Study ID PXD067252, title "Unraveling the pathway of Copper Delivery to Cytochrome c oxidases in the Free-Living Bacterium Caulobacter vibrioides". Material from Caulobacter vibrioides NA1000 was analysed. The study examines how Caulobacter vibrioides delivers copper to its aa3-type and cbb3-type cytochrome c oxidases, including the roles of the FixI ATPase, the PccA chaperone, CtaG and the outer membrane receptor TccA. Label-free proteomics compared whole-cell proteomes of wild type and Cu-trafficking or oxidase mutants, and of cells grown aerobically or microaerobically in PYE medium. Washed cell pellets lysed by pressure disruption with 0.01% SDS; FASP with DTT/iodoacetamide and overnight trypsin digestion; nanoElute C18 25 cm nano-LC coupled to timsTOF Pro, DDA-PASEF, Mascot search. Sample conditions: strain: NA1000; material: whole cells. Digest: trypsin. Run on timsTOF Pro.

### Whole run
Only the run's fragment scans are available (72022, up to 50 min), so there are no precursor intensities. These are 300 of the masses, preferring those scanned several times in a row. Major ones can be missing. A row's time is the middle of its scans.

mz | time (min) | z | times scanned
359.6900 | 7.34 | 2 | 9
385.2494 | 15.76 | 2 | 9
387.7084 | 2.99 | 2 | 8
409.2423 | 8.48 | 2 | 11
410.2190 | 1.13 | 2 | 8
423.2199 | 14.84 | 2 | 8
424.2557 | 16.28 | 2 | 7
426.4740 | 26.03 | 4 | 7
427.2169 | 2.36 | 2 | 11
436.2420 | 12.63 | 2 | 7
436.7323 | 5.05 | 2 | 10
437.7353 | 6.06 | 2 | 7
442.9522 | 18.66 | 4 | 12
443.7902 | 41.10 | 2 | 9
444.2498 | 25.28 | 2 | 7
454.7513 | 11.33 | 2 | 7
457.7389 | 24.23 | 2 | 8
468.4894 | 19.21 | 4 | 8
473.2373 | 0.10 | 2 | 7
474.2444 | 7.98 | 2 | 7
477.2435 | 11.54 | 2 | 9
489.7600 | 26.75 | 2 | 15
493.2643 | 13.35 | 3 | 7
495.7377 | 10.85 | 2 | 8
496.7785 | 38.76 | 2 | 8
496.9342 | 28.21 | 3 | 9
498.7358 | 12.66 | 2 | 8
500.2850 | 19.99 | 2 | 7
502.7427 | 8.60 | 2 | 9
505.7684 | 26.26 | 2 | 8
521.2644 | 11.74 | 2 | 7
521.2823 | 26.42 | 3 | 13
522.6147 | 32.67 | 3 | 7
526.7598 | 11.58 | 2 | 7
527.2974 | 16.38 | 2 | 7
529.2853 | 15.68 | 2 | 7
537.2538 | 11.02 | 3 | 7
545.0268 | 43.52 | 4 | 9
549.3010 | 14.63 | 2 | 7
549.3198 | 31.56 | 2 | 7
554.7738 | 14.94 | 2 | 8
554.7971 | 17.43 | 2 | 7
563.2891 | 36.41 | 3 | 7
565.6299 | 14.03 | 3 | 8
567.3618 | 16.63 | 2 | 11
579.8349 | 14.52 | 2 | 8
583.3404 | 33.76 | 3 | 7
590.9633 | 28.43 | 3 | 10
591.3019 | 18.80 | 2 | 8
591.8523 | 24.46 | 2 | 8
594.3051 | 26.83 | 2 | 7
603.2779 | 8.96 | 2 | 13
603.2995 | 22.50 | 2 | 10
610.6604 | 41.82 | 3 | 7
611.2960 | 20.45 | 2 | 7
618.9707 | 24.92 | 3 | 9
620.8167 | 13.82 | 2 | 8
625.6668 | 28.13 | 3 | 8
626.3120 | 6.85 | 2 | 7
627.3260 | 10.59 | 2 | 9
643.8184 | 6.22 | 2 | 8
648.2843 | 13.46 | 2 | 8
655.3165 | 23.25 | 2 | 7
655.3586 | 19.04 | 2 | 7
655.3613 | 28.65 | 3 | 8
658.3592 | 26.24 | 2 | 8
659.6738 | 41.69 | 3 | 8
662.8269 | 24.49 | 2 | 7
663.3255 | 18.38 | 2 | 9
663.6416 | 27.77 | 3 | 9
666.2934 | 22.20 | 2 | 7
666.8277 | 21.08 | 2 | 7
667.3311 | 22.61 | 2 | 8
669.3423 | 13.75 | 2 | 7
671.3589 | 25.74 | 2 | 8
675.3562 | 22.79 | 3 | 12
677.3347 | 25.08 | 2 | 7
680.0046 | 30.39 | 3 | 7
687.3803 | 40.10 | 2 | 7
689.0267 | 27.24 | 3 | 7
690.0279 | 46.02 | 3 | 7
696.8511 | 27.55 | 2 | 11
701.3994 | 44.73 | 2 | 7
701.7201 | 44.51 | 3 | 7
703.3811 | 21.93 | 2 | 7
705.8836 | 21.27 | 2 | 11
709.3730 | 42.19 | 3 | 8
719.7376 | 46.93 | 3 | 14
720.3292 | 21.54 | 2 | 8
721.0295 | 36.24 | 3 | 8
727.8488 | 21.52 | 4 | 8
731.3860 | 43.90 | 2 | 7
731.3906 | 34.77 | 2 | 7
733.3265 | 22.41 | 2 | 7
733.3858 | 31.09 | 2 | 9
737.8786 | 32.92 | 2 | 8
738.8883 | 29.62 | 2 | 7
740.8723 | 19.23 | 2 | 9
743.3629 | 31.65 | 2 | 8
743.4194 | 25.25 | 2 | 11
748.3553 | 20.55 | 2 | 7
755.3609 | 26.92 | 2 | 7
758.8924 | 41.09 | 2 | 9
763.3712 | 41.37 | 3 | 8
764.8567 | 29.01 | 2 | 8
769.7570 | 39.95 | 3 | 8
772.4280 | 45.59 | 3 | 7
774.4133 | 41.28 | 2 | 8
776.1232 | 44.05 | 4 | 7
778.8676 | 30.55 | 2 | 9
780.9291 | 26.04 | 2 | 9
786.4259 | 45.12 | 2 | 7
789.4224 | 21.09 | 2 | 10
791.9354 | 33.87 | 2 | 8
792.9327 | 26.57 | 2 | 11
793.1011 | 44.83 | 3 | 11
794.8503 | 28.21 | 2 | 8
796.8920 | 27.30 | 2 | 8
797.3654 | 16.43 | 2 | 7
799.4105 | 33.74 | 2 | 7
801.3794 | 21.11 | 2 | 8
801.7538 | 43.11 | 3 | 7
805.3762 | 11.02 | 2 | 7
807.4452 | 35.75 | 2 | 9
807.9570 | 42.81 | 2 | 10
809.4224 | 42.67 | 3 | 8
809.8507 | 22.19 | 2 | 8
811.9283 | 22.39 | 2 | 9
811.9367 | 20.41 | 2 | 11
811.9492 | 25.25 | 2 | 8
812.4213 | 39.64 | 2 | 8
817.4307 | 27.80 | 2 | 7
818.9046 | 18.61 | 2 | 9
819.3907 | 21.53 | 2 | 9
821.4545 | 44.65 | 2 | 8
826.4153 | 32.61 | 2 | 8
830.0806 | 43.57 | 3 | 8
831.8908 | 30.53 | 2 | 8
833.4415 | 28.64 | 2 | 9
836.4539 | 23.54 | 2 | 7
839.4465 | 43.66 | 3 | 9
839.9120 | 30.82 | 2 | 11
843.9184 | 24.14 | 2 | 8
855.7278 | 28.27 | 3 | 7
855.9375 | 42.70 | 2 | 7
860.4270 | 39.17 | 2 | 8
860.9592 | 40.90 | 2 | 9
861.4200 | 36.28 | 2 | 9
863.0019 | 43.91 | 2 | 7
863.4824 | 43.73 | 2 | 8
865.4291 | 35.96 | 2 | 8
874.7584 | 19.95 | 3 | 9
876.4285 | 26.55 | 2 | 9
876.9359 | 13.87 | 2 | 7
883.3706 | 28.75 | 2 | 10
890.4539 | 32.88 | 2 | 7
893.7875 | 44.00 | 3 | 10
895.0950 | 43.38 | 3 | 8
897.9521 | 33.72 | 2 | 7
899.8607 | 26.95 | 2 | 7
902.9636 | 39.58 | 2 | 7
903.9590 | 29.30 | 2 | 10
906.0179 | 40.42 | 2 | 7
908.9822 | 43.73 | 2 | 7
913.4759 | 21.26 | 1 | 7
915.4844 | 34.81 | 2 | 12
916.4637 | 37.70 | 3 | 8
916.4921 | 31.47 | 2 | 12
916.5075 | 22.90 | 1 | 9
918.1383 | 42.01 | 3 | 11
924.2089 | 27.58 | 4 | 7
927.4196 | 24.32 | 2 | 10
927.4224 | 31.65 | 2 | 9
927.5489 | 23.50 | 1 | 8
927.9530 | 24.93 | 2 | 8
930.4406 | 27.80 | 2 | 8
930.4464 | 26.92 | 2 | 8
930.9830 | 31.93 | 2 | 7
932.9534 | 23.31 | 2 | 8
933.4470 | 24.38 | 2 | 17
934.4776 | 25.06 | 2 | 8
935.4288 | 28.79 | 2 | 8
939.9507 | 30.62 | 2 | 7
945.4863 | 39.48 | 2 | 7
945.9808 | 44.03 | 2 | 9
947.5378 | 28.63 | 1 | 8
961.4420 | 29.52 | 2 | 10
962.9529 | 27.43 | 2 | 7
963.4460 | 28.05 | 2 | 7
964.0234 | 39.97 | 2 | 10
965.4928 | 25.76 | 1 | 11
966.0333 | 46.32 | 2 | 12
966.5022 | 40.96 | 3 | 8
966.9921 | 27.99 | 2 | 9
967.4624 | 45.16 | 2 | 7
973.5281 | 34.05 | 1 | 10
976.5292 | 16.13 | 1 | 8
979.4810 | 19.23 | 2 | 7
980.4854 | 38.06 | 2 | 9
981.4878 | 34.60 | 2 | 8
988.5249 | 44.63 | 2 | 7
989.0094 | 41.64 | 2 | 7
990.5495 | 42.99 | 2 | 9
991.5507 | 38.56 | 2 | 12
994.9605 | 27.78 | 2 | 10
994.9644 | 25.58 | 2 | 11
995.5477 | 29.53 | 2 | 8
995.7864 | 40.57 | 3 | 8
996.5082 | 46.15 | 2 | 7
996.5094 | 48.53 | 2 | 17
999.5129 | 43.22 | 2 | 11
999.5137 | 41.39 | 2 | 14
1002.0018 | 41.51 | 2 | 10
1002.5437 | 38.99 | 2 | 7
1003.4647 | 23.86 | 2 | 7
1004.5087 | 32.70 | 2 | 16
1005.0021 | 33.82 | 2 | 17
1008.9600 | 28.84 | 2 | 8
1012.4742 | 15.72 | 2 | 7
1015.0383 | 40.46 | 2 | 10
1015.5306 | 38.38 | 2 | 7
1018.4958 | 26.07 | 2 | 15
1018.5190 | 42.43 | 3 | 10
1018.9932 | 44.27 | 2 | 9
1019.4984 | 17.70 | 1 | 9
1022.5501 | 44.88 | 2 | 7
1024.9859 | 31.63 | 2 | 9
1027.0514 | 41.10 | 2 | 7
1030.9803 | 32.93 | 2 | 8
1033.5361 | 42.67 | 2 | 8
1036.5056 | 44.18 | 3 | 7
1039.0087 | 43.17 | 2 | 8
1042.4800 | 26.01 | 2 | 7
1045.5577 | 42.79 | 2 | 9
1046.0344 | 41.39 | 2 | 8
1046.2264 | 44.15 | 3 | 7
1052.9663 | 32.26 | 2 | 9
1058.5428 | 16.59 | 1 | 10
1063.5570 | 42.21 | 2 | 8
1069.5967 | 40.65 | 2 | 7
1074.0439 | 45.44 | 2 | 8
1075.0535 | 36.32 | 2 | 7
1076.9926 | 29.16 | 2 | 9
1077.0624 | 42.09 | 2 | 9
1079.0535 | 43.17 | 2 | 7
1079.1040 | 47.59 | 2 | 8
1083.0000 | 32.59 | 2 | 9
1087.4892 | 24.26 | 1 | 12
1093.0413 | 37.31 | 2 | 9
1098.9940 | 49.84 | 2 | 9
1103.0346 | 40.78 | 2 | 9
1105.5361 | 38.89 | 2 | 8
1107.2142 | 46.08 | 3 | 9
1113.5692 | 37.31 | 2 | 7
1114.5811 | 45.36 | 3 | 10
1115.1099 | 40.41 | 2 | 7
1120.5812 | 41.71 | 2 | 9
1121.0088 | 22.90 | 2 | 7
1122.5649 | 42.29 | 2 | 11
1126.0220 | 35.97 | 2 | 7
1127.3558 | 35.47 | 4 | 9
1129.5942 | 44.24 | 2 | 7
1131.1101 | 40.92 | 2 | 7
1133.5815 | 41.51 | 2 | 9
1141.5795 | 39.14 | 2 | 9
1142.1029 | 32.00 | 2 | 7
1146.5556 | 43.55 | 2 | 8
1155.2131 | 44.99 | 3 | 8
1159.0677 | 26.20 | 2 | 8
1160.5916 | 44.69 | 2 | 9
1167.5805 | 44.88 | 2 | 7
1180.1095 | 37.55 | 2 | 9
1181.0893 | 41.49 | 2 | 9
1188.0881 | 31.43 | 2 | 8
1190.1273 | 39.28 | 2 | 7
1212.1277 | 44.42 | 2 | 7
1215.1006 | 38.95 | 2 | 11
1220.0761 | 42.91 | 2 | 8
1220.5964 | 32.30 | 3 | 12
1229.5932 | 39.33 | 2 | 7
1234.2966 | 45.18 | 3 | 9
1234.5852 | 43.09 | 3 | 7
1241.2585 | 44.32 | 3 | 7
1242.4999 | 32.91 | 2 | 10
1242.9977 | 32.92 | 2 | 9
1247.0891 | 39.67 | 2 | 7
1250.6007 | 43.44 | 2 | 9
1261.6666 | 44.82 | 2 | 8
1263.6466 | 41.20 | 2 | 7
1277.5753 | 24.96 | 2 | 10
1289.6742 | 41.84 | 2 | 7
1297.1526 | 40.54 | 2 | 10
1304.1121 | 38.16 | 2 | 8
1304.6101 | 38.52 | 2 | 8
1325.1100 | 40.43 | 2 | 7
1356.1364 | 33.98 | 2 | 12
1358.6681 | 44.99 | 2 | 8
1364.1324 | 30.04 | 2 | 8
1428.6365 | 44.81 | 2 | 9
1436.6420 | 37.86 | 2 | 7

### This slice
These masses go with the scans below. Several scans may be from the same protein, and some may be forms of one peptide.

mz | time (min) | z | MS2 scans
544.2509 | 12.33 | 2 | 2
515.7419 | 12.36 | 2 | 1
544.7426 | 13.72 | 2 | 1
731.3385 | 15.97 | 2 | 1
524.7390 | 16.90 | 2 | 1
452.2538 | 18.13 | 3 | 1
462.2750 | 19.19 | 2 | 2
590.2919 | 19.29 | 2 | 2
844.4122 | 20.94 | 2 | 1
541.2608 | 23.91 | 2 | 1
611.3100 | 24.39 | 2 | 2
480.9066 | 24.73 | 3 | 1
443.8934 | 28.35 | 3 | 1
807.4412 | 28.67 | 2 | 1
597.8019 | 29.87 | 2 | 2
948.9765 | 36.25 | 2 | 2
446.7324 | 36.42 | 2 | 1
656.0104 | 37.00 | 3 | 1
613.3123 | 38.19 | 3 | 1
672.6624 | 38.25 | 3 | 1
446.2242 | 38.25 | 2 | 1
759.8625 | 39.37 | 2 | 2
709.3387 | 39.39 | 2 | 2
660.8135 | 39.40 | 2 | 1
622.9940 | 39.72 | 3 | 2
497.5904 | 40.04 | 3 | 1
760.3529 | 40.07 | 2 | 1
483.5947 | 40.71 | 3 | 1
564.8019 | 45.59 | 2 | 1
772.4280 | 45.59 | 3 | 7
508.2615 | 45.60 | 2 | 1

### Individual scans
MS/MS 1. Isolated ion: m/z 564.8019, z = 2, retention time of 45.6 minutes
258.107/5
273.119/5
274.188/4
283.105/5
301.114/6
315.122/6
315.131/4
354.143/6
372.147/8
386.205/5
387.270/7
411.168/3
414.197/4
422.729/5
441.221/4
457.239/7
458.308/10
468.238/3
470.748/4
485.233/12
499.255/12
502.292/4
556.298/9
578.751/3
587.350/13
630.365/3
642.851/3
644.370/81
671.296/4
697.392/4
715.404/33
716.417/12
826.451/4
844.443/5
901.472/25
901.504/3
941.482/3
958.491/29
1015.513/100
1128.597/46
Best hit: IGGGEAGEALVR
Assignment confidence: 0.99
From: N-succinylglutamate 5-semialdehyde dehydrogenase 1 (astD1, Q9AAL5)
Fragment annotation: 258.107 = int(GEA); 274.188 = y2+; 301.114 = int(GGGE); 315.131 = int(GGEA); 386.205 = a5+; 387.270 = y3+; 414.197 = b5+; 422.729 = y8++; 457.239 = a6+; 458.308 = y4+; 470.748 = y10-H2O++; 485.233 = b6+; 499.255 = y11-H2O++; 587.350 = y5+; 644.370 = y6+; 671.296 = b8+; 697.392 = y7-H2O+; 715.404 = y7+; 844.443 = y8+; 901.472 = y9+; 958.491 = y10+; 1015.513 = y11+; 1128.597 = precursor+

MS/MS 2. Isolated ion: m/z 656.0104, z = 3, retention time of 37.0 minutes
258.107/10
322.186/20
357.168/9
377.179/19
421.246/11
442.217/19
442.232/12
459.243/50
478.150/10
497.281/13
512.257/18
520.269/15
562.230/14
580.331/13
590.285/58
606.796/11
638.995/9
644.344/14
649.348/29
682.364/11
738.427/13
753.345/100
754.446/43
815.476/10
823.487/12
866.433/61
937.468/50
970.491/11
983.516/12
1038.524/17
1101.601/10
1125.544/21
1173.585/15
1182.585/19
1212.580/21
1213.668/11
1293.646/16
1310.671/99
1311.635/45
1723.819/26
Best hit: KIADAVGVSSTALYMHFR
Assignment confidence: 0.99
From: TetR-family transcriptional regulator (CCNA_01248, A0A0H3C8Z6)
Fragment annotation: 258.107 = int(ADA); 322.186 = y2+; 377.179 = y5++; 421.246 = b9++; 442.217 = y3-NH3+; 459.243 = y3+; 590.285 = y4+; 606.796 = y10++; 753.345 = y5+; 754.446 = b8+; 866.433 = y6+; 937.468 = y7+; 983.516 = precursor++; 1038.524 = y8+; 1125.544 = y9+; 1212.580 = y10+; 1213.668 = b13+; 1293.646 = y11-H2O+; 1311.635 = y11+

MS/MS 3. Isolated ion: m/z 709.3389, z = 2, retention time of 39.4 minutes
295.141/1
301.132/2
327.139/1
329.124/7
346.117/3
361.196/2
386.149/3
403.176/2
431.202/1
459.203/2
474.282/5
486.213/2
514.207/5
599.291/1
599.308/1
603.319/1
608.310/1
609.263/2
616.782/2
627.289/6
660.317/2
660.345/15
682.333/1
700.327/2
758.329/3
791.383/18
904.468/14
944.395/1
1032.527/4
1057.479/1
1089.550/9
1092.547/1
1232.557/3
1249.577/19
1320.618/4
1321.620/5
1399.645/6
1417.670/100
Best hit: PAC[Carbamidomethyl]GQLMGELWR
Assignment confidence: 0.99
From: N-succinylglutamate 5-semialdehyde dehydrogenase 1 (astD1, Q9AAL5)
Fragment annotation: 301.132 = a3+; 329.124 = b3+; 346.117 = int(C[Carbamidomethyl]GQ); 361.196 = y2+; 386.149 = b4+; 459.203 = int(C[Carbamidomethyl]GQL); 474.282 = y3+; 486.213 = a5+; 514.207 = b5+; 603.319 = y4+; 616.782 = y10-NH3++; 627.289 = b6+; 660.345 = y5+; 700.327 = precursor-H2O++; 758.329 = b7+; 791.383 = y6+; 904.468 = y7+; 944.395 = b9+; 1032.527 = y8+; 1057.479 = b10+; 1089.550 = y9+; 1232.557 = y10-NH3+; 1249.577 = y10+; 1320.618 = y11+; 1321.620 = y11+ M+1; 1417.670 = precursor+

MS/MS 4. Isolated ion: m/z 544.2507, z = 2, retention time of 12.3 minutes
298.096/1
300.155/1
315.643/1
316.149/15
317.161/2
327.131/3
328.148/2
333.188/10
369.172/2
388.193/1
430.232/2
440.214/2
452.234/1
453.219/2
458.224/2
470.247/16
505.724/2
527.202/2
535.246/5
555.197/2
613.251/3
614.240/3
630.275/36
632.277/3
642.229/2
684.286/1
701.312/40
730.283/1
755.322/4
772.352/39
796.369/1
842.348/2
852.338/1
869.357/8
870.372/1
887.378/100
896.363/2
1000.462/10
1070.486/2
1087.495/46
Best hit: SIDAAC[Carbamidomethyl]HSAR
Assignment confidence: 0.99
From: N-succinylglutamate 5-semialdehyde dehydrogenase 1 (astD1, Q9AAL5)
Fragment annotation: 298.096 = int(C[Carbamidomethyl]H); 300.155 = int(IDA); 315.643 = y5++; 316.149 = b3+; 333.188 = y3+; 369.172 = b4-H2O+; 430.232 = a5+; 440.214 = b5-H2O+; 452.234 = y4-H2O+; 453.219 = y4-NH3+; 458.224 = b5+; 470.247 = y4+; 535.246 = precursor-H2O++; 613.251 = y5-NH3+; 630.275 = y5+; 684.286 = y6-NH3+; 701.312 = y6+; 755.322 = b7+; 772.352 = y7+; 842.348 = b8+; 887.378 = y8+; 1000.462 = y9+; 1087.495 = precursor+

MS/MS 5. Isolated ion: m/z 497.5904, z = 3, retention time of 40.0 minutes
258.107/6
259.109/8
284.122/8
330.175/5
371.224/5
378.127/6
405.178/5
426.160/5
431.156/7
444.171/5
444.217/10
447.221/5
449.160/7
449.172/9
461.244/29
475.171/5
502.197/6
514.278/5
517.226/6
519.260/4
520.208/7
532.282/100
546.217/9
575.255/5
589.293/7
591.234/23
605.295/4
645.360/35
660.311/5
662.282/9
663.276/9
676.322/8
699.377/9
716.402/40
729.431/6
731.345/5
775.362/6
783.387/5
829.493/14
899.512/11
Best hit: AADFDAALALANATR
Assignment confidence: 0.99
From: N-succinylglutamate 5-semialdehyde dehydrogenase 1 (astD1, Q9AAL5)
Fragment annotation: 258.107 = b3+; 330.175 = y3-NH3+; 378.127 = int(DFD); 405.178 = b4+; 444.217 = y4-NH3+; 461.244 = y4+; 502.197 = b5-H2O+; 514.278 = y5-H2O+; 520.208 = b5+; 532.282 = y5+; 591.234 = b6+; 645.360 = y6+; 662.282 = b7+; 699.377 = y7-NH3+; 716.402 = y7+; 775.362 = b8+; 829.493 = y8+

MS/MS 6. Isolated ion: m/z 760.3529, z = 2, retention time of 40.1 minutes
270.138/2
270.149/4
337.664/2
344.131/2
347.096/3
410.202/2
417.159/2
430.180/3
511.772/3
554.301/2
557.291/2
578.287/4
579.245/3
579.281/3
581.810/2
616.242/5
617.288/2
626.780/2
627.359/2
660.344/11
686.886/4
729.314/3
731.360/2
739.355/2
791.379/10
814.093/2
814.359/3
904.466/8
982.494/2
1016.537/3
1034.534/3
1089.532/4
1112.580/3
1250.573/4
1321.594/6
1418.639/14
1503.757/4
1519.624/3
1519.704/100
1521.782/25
Compared with scan 3, this peptide measures about 102.03 Da heavier. Recurring here: scan 3's y5+, y6+ and y7+. Moved by the same mass: scan 3's b5+ to 616.242 (b6+ here), b6+ to 729.314 (b7+ here).
Best hit: TPAC[Carbamidomethyl]GQ[Deamidated]LMGELWR
Assignment confidence: 0.98
From: N-succinylglutamate 5-semialdehyde dehydrogenase 1 (astD1, Q9AAL5)
Fragment annotation: 270.149 = b3+; 430.180 = b4+; 616.242 = b6+; 660.344 = y5+; 729.314 = b7+; 791.379 = y6+; 904.466 = y7+; 1250.573 = y10+; 1321.594 = y11+; 1418.639 = y12+; 1519.704 = precursor+

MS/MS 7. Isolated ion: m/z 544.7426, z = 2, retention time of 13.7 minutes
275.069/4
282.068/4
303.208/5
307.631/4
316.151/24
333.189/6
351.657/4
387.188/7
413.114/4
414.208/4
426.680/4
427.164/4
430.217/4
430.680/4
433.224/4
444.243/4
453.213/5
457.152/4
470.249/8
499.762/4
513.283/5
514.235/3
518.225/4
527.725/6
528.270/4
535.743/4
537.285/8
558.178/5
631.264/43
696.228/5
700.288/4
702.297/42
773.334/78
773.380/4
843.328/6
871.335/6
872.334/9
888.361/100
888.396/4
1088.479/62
Best hit: not identified

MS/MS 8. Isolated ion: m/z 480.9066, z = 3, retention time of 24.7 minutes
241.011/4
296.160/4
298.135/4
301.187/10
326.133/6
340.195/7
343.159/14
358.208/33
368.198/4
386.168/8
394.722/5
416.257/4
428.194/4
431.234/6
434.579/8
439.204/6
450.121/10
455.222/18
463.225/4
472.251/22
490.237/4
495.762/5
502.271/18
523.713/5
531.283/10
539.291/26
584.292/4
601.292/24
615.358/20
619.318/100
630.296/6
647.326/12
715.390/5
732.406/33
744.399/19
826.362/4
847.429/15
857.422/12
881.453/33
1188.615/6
Best hit: FSEPVHEIAAQGR
Assignment confidence: 0.90
From: TetR-family transcriptional regulator (CCNA_01248, A0A0H3C8Z6)
Fragment annotation: 431.234 = y4+; 463.225 = int(EPVH); 502.271 = y5+; 539.291 = y10++; 615.358 = y6+; 647.326 = y12++; 744.399 = y7+; 826.362 = b7+; 881.453 = y8+; 1188.615 = y11-H2O+
Apparently also in the isolation window: NDIFNGPGK (2+), giving 301.187 = y3+; 343.159 = b3+; 358.208 = y4+; 472.251 = y5+; 619.318 = y6+; 847.429 = y8+

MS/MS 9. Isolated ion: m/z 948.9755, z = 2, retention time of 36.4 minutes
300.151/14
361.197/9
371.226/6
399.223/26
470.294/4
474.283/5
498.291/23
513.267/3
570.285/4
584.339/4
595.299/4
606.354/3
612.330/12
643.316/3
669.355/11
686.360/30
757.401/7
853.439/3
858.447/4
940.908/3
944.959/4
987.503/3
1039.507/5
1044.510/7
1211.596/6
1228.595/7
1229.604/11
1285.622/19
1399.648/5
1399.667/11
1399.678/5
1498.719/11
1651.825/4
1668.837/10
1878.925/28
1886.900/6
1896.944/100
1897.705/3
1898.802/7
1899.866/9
Best hit: VEAVVNGPSGETAPDIWR
Assignment confidence: 0.99
From: histidine kinase (CCNA_00248, A0A0H3C350)
Fragment annotation: 300.151 = b3+; 361.197 = y2+; 371.226 = a4+; 399.223 = b4+; 470.294 = a5+; 474.283 = y3+; 498.291 = b5+; 584.339 = a6+; 595.299 = b6-NH3+; 612.330 = b6+; 643.316 = y12++; 669.355 = b7+; 686.360 = y5+; 757.401 = y6+; 853.439 = b9+; 858.447 = y7+; 987.503 = y8+; 1039.507 = b11+; 1044.510 = y9+; 1211.596 = b13+; 1228.595 = y11+; 1285.622 = y12+; 1399.667 = y13+; 1498.719 = y14+; 1651.825 = y16-NH3+; 1668.837 = y16+; 1896.944 = precursor+

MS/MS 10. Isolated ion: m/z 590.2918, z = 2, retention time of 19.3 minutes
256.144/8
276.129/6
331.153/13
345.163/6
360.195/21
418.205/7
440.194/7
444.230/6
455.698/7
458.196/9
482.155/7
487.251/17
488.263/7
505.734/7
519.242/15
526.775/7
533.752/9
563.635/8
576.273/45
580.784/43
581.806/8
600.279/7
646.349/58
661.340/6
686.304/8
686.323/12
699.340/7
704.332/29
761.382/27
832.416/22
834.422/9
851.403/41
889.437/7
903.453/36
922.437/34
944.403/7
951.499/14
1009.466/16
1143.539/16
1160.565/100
Best hit: unknown

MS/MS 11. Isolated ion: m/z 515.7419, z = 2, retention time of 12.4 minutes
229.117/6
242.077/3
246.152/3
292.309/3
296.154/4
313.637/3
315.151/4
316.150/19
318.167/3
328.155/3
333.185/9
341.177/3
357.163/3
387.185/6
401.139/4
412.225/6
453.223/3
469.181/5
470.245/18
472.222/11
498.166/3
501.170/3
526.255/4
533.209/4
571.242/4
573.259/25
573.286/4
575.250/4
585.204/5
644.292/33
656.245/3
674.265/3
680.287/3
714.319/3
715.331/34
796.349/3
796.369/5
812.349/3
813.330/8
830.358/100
Relative to scan 4, this peptide measures about 57.02 Da lighter. Shared peaks include that scan's b3+, y3+ and y4+. Shifted by that mass: scan 4's y5+ to 573.259, y6+ to 644.292, y7+ to 715.331, y8+ to 830.358.
Best hit: SIDAACHSAR
Assignment confidence: 0.99
From: N-succinylglutamate 5-semialdehyde dehydrogenase 1 (astD1, Q9AAL5)
Fragment annotation: 229.117 = int(ID); 246.152 = y2+; 316.150 = b3+; 333.185 = y3+; 387.185 = b4+; 453.223 = y4-NH3+; 470.245 = y4+; 472.222 = y9++; 573.259 = y5+; 644.292 = y6+; 680.287 = b7-H2O+; 715.331 = y7+; 812.349 = y8-H2O+; 813.330 = y8-NH3+; 830.358 = y8+

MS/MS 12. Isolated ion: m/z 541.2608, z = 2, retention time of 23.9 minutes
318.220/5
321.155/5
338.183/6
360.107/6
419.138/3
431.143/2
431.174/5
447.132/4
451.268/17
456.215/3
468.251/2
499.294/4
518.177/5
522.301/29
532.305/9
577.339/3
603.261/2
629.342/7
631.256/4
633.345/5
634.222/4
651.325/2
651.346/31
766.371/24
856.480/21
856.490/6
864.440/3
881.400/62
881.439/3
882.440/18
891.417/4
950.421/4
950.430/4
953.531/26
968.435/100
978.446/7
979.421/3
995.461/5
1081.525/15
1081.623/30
Best hit: ISDDEALYR
Assignment confidence: 0.99
From: N-succinylglutamate 5-semialdehyde dehydrogenase 1 (astD1, Q9AAL5)
Fragment annotation: 321.155 = y2-NH3+; 338.183 = y2+; 431.143 = int(DDEA); 431.174 = b4+; 451.268 = y3+; 522.301 = y4+; 603.261 = a6+; 631.256 = b6+; 633.345 = y5-H2O+; 651.346 = y5+; 766.371 = y6+; 881.400 = y7+; 950.421 = y8-H2O+; 968.435 = y8+

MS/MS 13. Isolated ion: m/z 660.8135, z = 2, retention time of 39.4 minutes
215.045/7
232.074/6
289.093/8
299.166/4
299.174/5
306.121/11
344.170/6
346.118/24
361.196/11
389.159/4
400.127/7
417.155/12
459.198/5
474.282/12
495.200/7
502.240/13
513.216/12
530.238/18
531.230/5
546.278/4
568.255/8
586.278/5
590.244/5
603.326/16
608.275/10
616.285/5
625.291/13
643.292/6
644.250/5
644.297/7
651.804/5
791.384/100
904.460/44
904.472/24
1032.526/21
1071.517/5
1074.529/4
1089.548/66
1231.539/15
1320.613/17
Against scan 3, the neutral mass is about 97.05 Da lighter. Shared peaks include scan 3's y2+, y3+, y4+, y6+, y7+, y8+ and y9+. Moved by the same mass: scan 3's b3+ to 232.074 (b2+ here), b4+ to 289.093 (b3+ here), b5+ to 417.155 (b4+ here), b6+ to 530.238 (b5+ here).
Best hit: AC[Carbamidomethyl]GQLMGELWR
Assignment confidence: 0.99
From: N-succinylglutamate 5-semialdehyde dehydrogenase 1 (astD1, Q9AAL5)
Fragment annotation: 232.074 = b2+; 289.093 = b3+; 344.170 = y2-NH3+; 346.118 = int(C[Carbamidomethyl]GQ); 361.196 = y2+; 389.159 = a4+; 400.127 = b4-NH3+; 417.155 = b4+; 459.198 = int(C[Carbamidomethyl]GQL); 474.282 = y3+; 502.240 = a5+; 513.216 = b5-NH3+; 530.238 = b5+; 603.326 = y4+; 616.285 = y10-H2O++; 625.291 = y10++; 644.250 = b6-NH3+; 651.804 = precursor-H2O++; 791.384 = y6+; 904.472 = y7+; 1032.526 = y8+; 1089.548 = y9+; 1320.613 = precursor+

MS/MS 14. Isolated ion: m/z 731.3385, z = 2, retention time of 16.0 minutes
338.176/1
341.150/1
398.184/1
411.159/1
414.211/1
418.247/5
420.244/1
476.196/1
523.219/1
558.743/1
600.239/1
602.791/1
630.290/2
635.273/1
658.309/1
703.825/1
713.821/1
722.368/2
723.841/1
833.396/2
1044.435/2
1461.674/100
Best hit: AGERSEPMADATAR
Assignment confidence: 0.90
From: N-succinylglutamate 5-semialdehyde dehydrogenase 1 (astD1, Q9AAL5)
Fragment annotation: 414.211 = b4+; 418.247 = y4+; 602.791 = y11++; 630.290 = b6+; 635.273 = b13-H2O++; 658.309 = y12-H2O++; 1044.435 = b10+; 1461.674 = precursor+

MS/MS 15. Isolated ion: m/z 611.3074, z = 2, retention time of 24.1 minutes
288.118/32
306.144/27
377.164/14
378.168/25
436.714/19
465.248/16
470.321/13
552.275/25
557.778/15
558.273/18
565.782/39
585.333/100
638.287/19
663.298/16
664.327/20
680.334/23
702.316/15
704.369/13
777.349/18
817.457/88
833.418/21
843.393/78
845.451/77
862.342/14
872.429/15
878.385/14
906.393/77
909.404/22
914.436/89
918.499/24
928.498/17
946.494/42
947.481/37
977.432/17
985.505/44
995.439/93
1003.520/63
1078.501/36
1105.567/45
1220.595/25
Best hit: LISRDPYTGEA
Assignment confidence: 0.99
From: N-succinylglutamate 5-semialdehyde dehydrogenase 1 (astD1, Q9AAL5)
Fragment annotation: 288.118 = int(TGE); 377.164 = y4+; 557.778 = b10-H2O++; 558.273 = b10-NH3++; 585.333 = b5+; 817.457 = a7+; 845.451 = b7+; 918.499 = a8+; 946.494 = b8+; 977.432 = y9-H2O+; 985.505 = b9-H2O+; 995.439 = y9+; 1003.520 = b9+

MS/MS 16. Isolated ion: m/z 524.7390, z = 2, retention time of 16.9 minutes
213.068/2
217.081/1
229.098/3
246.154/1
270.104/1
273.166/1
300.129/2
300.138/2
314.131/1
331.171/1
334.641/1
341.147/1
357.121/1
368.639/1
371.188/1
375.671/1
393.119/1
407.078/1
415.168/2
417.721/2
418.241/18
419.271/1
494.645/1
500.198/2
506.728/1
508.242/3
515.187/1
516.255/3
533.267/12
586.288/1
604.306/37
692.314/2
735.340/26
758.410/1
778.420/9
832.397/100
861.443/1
Best hit: SEPMADATAR
Assignment confidence: 0.99
From: N-succinylglutamate 5-semialdehyde dehydrogenase 1 (astD1, Q9AAL5)
Fragment annotation: 217.081 = b2+; 229.098 = int(PM); 246.154 = y2+; 300.138 = int(PMA); 314.131 = b3+; 418.241 = y4+; 533.267 = y5+; 586.288 = y6-H2O+; 604.306 = y6+; 735.340 = y7+; 832.397 = y8+

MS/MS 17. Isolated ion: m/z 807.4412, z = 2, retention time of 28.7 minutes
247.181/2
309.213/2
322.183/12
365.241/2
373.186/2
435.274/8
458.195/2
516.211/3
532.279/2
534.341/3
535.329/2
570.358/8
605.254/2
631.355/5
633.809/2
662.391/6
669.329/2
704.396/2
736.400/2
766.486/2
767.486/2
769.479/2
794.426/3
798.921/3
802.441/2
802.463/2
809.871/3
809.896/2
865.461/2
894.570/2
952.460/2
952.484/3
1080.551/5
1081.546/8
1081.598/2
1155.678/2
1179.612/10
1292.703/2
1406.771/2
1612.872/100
Best hit: AHLIVQSAYVTAGQR
Assignment confidence: 0.99
From: N-succinylglutamate 5-semialdehyde dehydrogenase 1 (astD1, Q9AAL5)
Fragment annotation: 322.183 = b3+; 435.274 = b4+; 532.279 = y5+; 534.341 = b5+; 631.355 = y6+; 662.391 = b6+; 794.426 = y7+; 798.921 = precursor-NH3++; 802.463 = b8-H2O+; 865.461 = y8+; 952.484 = y9+; 1080.551 = y10+; 1179.612 = y11+; 1292.703 = y12+

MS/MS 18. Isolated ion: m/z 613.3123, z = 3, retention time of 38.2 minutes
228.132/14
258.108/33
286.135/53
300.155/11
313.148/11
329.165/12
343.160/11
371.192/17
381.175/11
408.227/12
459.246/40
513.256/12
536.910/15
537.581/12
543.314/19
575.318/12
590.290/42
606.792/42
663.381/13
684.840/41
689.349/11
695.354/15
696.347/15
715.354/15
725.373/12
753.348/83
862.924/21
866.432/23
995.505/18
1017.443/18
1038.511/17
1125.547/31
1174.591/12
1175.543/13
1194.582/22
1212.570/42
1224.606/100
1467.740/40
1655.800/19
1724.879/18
Relative to scan 2, the neutral mass is about 128.09 Da lighter. Shared peaks include scan 2's y3+, y4+, y5+, y6+, y8+, y9+, y10+ and y10++.
Best hit: IADAVGVSSTALYMHFR
Assignment confidence: 0.99
From: TetR-family transcriptional regulator (CCNA_01248, A0A0H3C8Z6)
Fragment annotation: 228.132 = int(AVG); 258.108 = int(ADA); 300.155 = b3+; 343.160 = int(DAVG); 371.192 = b4+; 459.246 = y3+; 590.290 = y4+; 606.792 = y10++; 684.840 = y12++; 725.373 = y13-H2O++; 753.348 = y5+; 862.924 = y16++; 866.432 = y6+; 1038.511 = y8+; 1125.547 = y9+; 1194.582 = y10-H2O+; 1212.570 = y10+; 1467.740 = y13+

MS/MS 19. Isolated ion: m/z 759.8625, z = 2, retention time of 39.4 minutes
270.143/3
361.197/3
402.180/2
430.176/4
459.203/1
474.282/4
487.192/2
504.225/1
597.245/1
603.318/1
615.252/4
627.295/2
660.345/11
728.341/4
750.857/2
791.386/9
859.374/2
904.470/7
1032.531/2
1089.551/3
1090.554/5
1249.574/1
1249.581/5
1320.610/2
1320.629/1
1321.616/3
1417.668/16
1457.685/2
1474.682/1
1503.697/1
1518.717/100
Relative to scan 6, the neutral mass is about 0.98 Da lighter. The peaks in common include scan 6's b3+, b4+, y5+, y6+ and y7+. Shifted by that mass: that scan's b6+ to 615.252, b7+ to 728.341, y10+ to 1249.581, y11+ to 1320.610, y12+ to 1417.668.
Best hit: TPAC[Carbamidomethyl]GQLMGELWR
Assignment confidence: 0.99
From: N-succinylglutamate 5-semialdehyde dehydrogenase 1 (astD1, Q9AAL5)
Fragment annotation: 270.143 = b3+; 361.197 = y2+; 402.180 = a4+; 430.176 = b4+; 459.203 = a5+; 474.282 = y3+; 487.192 = b5+; 597.245 = b6-H2O+; 603.318 = y4+; 615.252 = b6+; 627.295 = int(PAC[Carbamidomethyl]GQL); 660.345 = y5+; 728.341 = b7+; 750.857 = precursor-H2O++; 791.386 = y6+; 859.374 = b8+; 904.470 = y7+; 1032.531 = y8+; 1089.551 = y9+; 1249.581 = y10+; 1320.610 = y11+; 1321.616 = y11+ M+1; 1417.668 = y12+; 1518.717 = precursor+

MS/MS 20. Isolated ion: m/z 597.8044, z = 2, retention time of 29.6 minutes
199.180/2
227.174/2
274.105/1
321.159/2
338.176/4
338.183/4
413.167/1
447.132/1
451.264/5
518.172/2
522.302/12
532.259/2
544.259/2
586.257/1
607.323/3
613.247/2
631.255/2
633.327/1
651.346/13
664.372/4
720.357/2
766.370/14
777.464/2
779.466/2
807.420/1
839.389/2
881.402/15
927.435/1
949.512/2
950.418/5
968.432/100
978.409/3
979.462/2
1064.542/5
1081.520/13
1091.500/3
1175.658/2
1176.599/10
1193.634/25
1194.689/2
Against scan 12, this peptide measures about 113.09 Da heavier. The peaks in common include scan 12's y2+, y3+, y4+, y5+, y6+, y7+ and y8+. Shifted by that mass: that scan's b4+ to 544.259 (b5+ here).
Best hit: LISDDEALYR
Assignment confidence: 0.99
From: N-succinylglutamate 5-semialdehyde dehydrogenase 1 (astD1, Q9AAL5)
Fragment annotation: 199.180 = a2+; 227.174 = b2+; 321.159 = y2-NH3+; 338.183 = y2+; 447.132 = int(SDDE); 451.264 = y3+; 522.302 = y4+; 532.259 = y9-H2O++; 544.259 = b5+; 633.327 = y5-H2O+; 651.346 = y5+; 766.370 = y6+; 881.402 = y7+; 950.418 = y8-H2O+; 968.432 = y8+; 1081.520 = y9+

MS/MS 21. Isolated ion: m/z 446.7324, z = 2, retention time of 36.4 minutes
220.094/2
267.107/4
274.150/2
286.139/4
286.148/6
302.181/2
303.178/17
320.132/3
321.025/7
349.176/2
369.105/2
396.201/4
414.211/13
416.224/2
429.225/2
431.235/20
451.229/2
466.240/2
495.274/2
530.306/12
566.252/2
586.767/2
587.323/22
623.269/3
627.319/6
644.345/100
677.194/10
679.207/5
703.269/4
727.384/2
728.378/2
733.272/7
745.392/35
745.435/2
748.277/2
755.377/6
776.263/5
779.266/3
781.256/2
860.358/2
Best hit: FTGGVQAGR
Assignment confidence: 0.99
From: N-succinylglutamate 5-semialdehyde dehydrogenase 1 (astD1, Q9AAL5)
Fragment annotation: 286.148 = y3-NH3+; 303.178 = y3+; 414.211 = y4-NH3+; 431.235 = y4+; 530.306 = y5+; 587.323 = y6+; 627.319 = y7-NH3+; 644.345 = y7+; 727.384 = y8-H2O+; 745.392 = y8+

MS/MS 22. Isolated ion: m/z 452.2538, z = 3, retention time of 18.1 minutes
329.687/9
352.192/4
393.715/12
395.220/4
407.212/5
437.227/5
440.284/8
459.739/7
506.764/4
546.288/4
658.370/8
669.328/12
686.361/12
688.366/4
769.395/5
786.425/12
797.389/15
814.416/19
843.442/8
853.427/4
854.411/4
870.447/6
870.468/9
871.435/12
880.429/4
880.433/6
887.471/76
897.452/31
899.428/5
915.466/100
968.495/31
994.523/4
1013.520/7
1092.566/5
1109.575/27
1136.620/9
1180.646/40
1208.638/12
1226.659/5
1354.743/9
Best hit: unknown

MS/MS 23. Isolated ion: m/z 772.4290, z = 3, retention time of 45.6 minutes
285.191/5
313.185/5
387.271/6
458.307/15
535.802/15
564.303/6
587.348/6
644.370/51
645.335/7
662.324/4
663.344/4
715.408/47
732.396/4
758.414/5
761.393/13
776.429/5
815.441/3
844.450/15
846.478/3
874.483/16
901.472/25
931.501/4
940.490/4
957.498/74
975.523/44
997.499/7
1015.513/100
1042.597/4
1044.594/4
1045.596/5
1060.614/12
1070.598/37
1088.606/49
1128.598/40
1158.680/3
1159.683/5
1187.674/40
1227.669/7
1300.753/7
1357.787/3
Relative to scan 1, the neutral mass is about 1186.68 Da heavier. Shared peaks include that scan's y3+, y4+, y5+, y6+, y7+, y8+, y9+ and y11+.
Best hit: AAGLPDHVLTIVIGGGEAGEALVR
Assignment confidence: 0.99
From: N-succinylglutamate 5-semialdehyde dehydrogenase 1 (astD1, Q9AAL5)
Fragment annotation: 285.191 = a4+; 313.185 = b4+; 387.271 = y3+; 458.307 = y4+; 535.802 = b11-H2O++; 587.348 = y5+; 644.370 = y6+; 662.324 = b7+; 663.344 = int(PDHVLT); 715.408 = y7+; 761.393 = b8+; 844.450 = y8+; 846.478 = a9+; 874.483 = b9+; 901.472 = y9+; 940.490 = y10-H2O+; 975.523 = b10+; 997.499 = y11-H2O+; 1015.513 = y11+; 1060.614 = a11+; 1070.598 = b11-H2O+; 1088.606 = b11+; 1128.598 = y12+; 1159.683 = a12+; 1187.674 = b12+; 1227.669 = y13+; 1300.753 = b13+; 1357.787 = b14+

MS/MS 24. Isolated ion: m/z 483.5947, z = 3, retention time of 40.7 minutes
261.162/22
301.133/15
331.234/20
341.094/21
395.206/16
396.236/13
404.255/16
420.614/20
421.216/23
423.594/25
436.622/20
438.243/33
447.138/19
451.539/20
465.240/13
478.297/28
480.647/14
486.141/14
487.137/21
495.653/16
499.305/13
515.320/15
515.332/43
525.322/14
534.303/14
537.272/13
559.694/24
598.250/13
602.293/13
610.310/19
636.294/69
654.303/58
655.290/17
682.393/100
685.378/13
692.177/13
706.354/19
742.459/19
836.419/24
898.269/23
Best hit: TGHIGMGLGFFIAK
Assignment confidence: 0.90
From: histidine kinase (CCNA_00248, A0A0H3C350)
Fragment annotation: 331.234 = y3+; 478.297 = y4+; 636.294 = b7-H2O+; 654.303 = b7+; 682.393 = y6+

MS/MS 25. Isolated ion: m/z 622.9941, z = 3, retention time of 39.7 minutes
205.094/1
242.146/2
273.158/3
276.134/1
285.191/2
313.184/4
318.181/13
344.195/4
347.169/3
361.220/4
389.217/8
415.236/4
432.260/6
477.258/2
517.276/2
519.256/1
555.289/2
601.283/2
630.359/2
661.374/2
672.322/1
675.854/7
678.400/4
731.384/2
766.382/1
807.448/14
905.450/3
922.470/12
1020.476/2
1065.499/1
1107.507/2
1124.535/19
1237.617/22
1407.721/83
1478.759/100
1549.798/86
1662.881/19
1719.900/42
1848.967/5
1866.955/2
Best hit: FGLAAGLISDDEALYRR
Assignment confidence: 0.99
From: N-succinylglutamate 5-semialdehyde dehydrogenase 1 (astD1, Q9AAL5)
Fragment annotation: 205.094 = b2+; 313.184 = int(GLAA); 318.181 = b3+; 361.220 = a4+; 389.217 = b4+; 477.258 = y3-NH3+; 517.276 = b6+; 519.256 = y8++; 630.359 = b7+; 661.374 = y5-NH3+; 675.854 = y11++; 678.400 = y5+; 807.448 = y6+; 905.450 = y7-NH3+; 922.470 = y7+; 1020.476 = y8-NH3+; 1107.507 = y9-NH3+; 1124.535 = y9+; 1237.617 = y10+; 1407.721 = y12+; 1478.759 = y13+; 1549.798 = y14+; 1662.881 = y15+; 1719.900 = y16+

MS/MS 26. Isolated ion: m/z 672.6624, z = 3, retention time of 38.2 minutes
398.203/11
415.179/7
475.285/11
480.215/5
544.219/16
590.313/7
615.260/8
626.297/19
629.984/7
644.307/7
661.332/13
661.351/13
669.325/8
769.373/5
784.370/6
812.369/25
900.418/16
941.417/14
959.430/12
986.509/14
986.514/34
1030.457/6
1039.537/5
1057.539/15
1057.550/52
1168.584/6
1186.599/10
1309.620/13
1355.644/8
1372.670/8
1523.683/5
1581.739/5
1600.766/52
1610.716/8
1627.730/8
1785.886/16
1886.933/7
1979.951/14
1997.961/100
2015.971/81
Best hit: ETGKPMWEALT[Dehydrated]EADSVAAK
Assignment confidence: 0.60
Could also be: ETGKPMWEALTE[Dehydrated]ADSVAAK, probability 0.25
Same sequence; the site is what is uncertain.
From: N-succinylglutamate 5-semialdehyde dehydrogenase 1 (astD1, Q9AAL5)
Fragment annotation (best match): 398.203 = b4-H2O+; 415.179 = int(PMW); 475.285 = y5+; 480.215 = b8++; 544.219 = int(PMWE); 590.313 = y6+; 615.260 = int(PMWEA); 626.297 = b6-H2O+; 644.307 = b6+; 661.351 = y7+; 812.369 = b7-H2O+; 941.417 = b8-H2O+; 959.430 = b8+; 986.514 = y10+; 1030.457 = b9+; 1039.537 = y11-H2O+; 1057.550 = y11+; 1168.584 = y12-H2O+; 1186.599 = y12+; 1355.644 = b12+; 1372.670 = y13+; 1523.683 = b14-H2O+; 1600.766 = y15+; 1610.716 = b15-H2O+; 1785.886 = y17+; 1886.933 = y18+; 2015.971 = precursor+

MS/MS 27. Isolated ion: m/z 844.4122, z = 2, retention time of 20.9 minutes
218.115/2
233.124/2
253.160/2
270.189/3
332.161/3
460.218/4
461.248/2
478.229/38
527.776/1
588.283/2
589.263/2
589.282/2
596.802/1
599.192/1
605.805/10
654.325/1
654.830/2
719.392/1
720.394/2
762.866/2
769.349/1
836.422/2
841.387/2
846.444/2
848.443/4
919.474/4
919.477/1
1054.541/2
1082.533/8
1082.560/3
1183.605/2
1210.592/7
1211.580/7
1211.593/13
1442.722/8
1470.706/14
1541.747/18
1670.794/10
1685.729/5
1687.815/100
Best hit: unidentified

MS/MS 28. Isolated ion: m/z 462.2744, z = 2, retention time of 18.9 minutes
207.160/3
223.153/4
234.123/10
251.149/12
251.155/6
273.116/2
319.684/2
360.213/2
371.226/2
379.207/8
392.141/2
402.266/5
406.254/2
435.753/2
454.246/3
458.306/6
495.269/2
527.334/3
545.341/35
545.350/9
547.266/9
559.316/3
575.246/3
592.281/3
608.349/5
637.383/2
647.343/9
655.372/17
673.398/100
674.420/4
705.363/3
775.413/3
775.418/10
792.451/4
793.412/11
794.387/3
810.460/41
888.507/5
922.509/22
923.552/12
Best hit: LHQSGLLR
Assignment confidence: 0.99
From: SapC family protein (CCNA_01052, A0A0H3C718)
Fragment annotation: 223.153 = a2+; 251.149 = b2+; 273.116 = int(QSG); 371.226 = int(SGLL); 379.207 = b3+; 458.306 = y4+; 527.334 = y5-H2O+; 545.341 = y5+; 673.398 = y6+; 792.451 = y7-H2O+; 810.460 = y7+

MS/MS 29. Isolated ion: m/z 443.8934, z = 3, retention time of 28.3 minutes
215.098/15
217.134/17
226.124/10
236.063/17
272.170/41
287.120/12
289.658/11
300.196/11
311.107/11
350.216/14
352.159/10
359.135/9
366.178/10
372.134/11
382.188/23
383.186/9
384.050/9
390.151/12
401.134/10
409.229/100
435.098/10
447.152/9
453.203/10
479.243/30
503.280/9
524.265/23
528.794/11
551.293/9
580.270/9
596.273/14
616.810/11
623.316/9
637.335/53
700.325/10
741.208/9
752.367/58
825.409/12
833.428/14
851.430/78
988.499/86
Best hit: PMIHVDLDHPR
Assignment confidence: 0.99
From: SapC family protein (CCNA_01052, A0A0H3C718)
Fragment annotation: 272.170 = y2+; 289.658 = b5++; 350.216 = int(IHV); 352.159 = int(HVD); 366.178 = int(LDH); 382.188 = int(MIH); 409.229 = y3+; 479.243 = b4+; 524.265 = y4+; 551.293 = y9++; 616.810 = y10++; 637.335 = y5+; 752.367 = y6+; 833.428 = y7-H2O+; 851.430 = y7+; 988.499 = y8+

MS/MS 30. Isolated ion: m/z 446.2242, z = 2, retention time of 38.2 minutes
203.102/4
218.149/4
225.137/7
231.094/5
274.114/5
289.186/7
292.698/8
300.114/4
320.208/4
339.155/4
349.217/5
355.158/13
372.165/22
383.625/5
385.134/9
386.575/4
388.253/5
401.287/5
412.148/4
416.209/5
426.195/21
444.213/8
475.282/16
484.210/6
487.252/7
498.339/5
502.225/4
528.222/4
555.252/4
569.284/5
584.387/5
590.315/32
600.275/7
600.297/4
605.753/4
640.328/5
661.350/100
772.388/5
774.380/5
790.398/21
Best hit: TEADSVAAK
Assignment confidence: 0.99
From: N-succinylglutamate 5-semialdehyde dehydrogenase 1 (astD1, Q9AAL5)
Fragment annotation: 203.102 = a2+; 218.149 = y2+; 231.094 = b2+; 289.186 = y3+; 388.253 = y4+; 475.282 = y5+; 590.315 = y6+; 661.350 = y7+; 772.388 = y8-H2O+; 790.398 = y8+

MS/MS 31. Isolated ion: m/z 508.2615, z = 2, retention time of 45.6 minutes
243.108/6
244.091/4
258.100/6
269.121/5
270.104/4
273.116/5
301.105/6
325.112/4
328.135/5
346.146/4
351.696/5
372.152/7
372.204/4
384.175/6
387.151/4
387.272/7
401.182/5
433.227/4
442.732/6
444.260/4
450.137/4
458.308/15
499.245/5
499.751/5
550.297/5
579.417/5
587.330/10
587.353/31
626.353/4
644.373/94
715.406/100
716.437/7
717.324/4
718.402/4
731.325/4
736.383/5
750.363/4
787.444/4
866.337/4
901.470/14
Relative to scan 1, the neutral mass is about 113.08 Da lighter. Shared peaks include scan 1's y3+, y4+, y5+, y6+, y7+ and y9+. Shifted by that mass: that scan's b6+ to 372.152 (b5+ here).
Best hit: GGGEAGEALVR
Assignment confidence: 0.99
From: N-succinylglutamate 5-semialdehyde dehydrogenase 1 (astD1, Q9AAL5)
Fragment annotation: 244.091 = int(GGE); 372.152 = b5+; 387.151 = int(EAGE); 387.272 = y3+; 442.732 = y9-NH3++; 458.308 = y4+; 499.751 = precursor-NH3++; 587.353 = y5+; 644.373 = y6+; 715.406 = y7+; 901.470 = y9+

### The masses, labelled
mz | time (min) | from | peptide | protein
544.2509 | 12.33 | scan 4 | SIDAAC[Carbamidomethyl]HSAR | astD1
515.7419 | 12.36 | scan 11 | SIDAACHSAR | astD1
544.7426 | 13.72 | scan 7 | unlabelled | -
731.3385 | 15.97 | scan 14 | AGERSEPMADATAR | astD1
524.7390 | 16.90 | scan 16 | SEPMADATAR | astD1
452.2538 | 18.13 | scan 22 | unlabelled | -
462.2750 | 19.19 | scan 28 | LHQSGLLR | SapC family protein (A0A0H3C718)
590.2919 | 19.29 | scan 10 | unlabelled | -
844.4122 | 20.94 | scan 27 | unlabelled | -
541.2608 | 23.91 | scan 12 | ISDDEALYR | astD1
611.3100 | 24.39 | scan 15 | LISRDPYTGEA | astD1
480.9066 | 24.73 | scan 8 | FSEPVHEIAAQGR | TetR-family transcriptional regulator (A0A0H3C8Z6)
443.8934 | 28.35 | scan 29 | PMIHVDLDHPR | SapC family protein (A0A0H3C718)
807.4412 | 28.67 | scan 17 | AHLIVQSAYVTAGQR | astD1
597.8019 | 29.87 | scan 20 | LISDDEALYR | astD1
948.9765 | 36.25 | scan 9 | VEAVVNGPSGETAPDIWR | histidine kinase (A0A0H3C350)
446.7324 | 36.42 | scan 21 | FTGGVQAGR | astD1
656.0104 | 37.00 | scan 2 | KIADAVGVSSTALYMHFR | TetR-family transcriptional regulator (A0A0H3C8Z6)
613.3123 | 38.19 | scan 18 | IADAVGVSSTALYMHFR | TetR-family transcriptional regulator (A0A0H3C8Z6)
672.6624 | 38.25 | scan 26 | ETGKPMWEALT[Dehydrated]EADSVAAK (site uncertain) | astD1
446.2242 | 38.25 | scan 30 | TEADSVAAK | astD1
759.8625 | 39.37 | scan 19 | TPAC[Carbamidomethyl]GQLMGELWR | astD1
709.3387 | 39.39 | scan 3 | PAC[Carbamidomethyl]GQLMGELWR | astD1
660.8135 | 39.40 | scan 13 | AC[Carbamidomethyl]GQLMGELWR | astD1
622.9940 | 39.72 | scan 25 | FGLAAGLISDDEALYRR | astD1
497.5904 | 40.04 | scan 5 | AADFDAALALANATR | astD1
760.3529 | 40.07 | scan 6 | TPAC[Carbamidomethyl]GQ[Deamidated]LMGELWR | astD1
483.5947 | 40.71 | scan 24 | TGHIGMGLGFFIAK | histidine kinase (A0A0H3C350)
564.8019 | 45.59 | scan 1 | IGGGEAGEALVR | astD1
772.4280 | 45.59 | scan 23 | AAGLPDHVLTIVIGGGEAGEALVR | astD1
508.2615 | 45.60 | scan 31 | GGGEAGEALVR | astD1

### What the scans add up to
- Scans 1, 3, 4, 5, 6, 11, 12, 13, 14, 15, 16, 17, 19, 20, 21, 23, 25, 26, 30 and 31: 18 peptides of N-succinylglutamate 5-semialdehyde dehydrogenase 1 (astD1, Q9AAL5). These scans cover residues 6-16, 27-36, 75-93, 105-118, 162-198, 207-215, 251-265 and 374-405 of its 472 residues.
- Scans 2, 8 and 18: 3 peptides of TetR-family transcriptional regulator (CCNA_01248, A0A0H3C8Z6). These scans cover residues 46-63 and 146-158 of its 211 residues.
- Scans 9 and 24: 2 peptides of histidine kinase (CCNA_00248, A0A0H3C350). These scans cover residues 328-345 and 414-427 of its 466 residues.
- Scans 28 and 29: 2 peptides of SapC family protein (CCNA_01052, A0A0H3C718). These scans cover residues 107-117 and 206-213 of its 240 residues.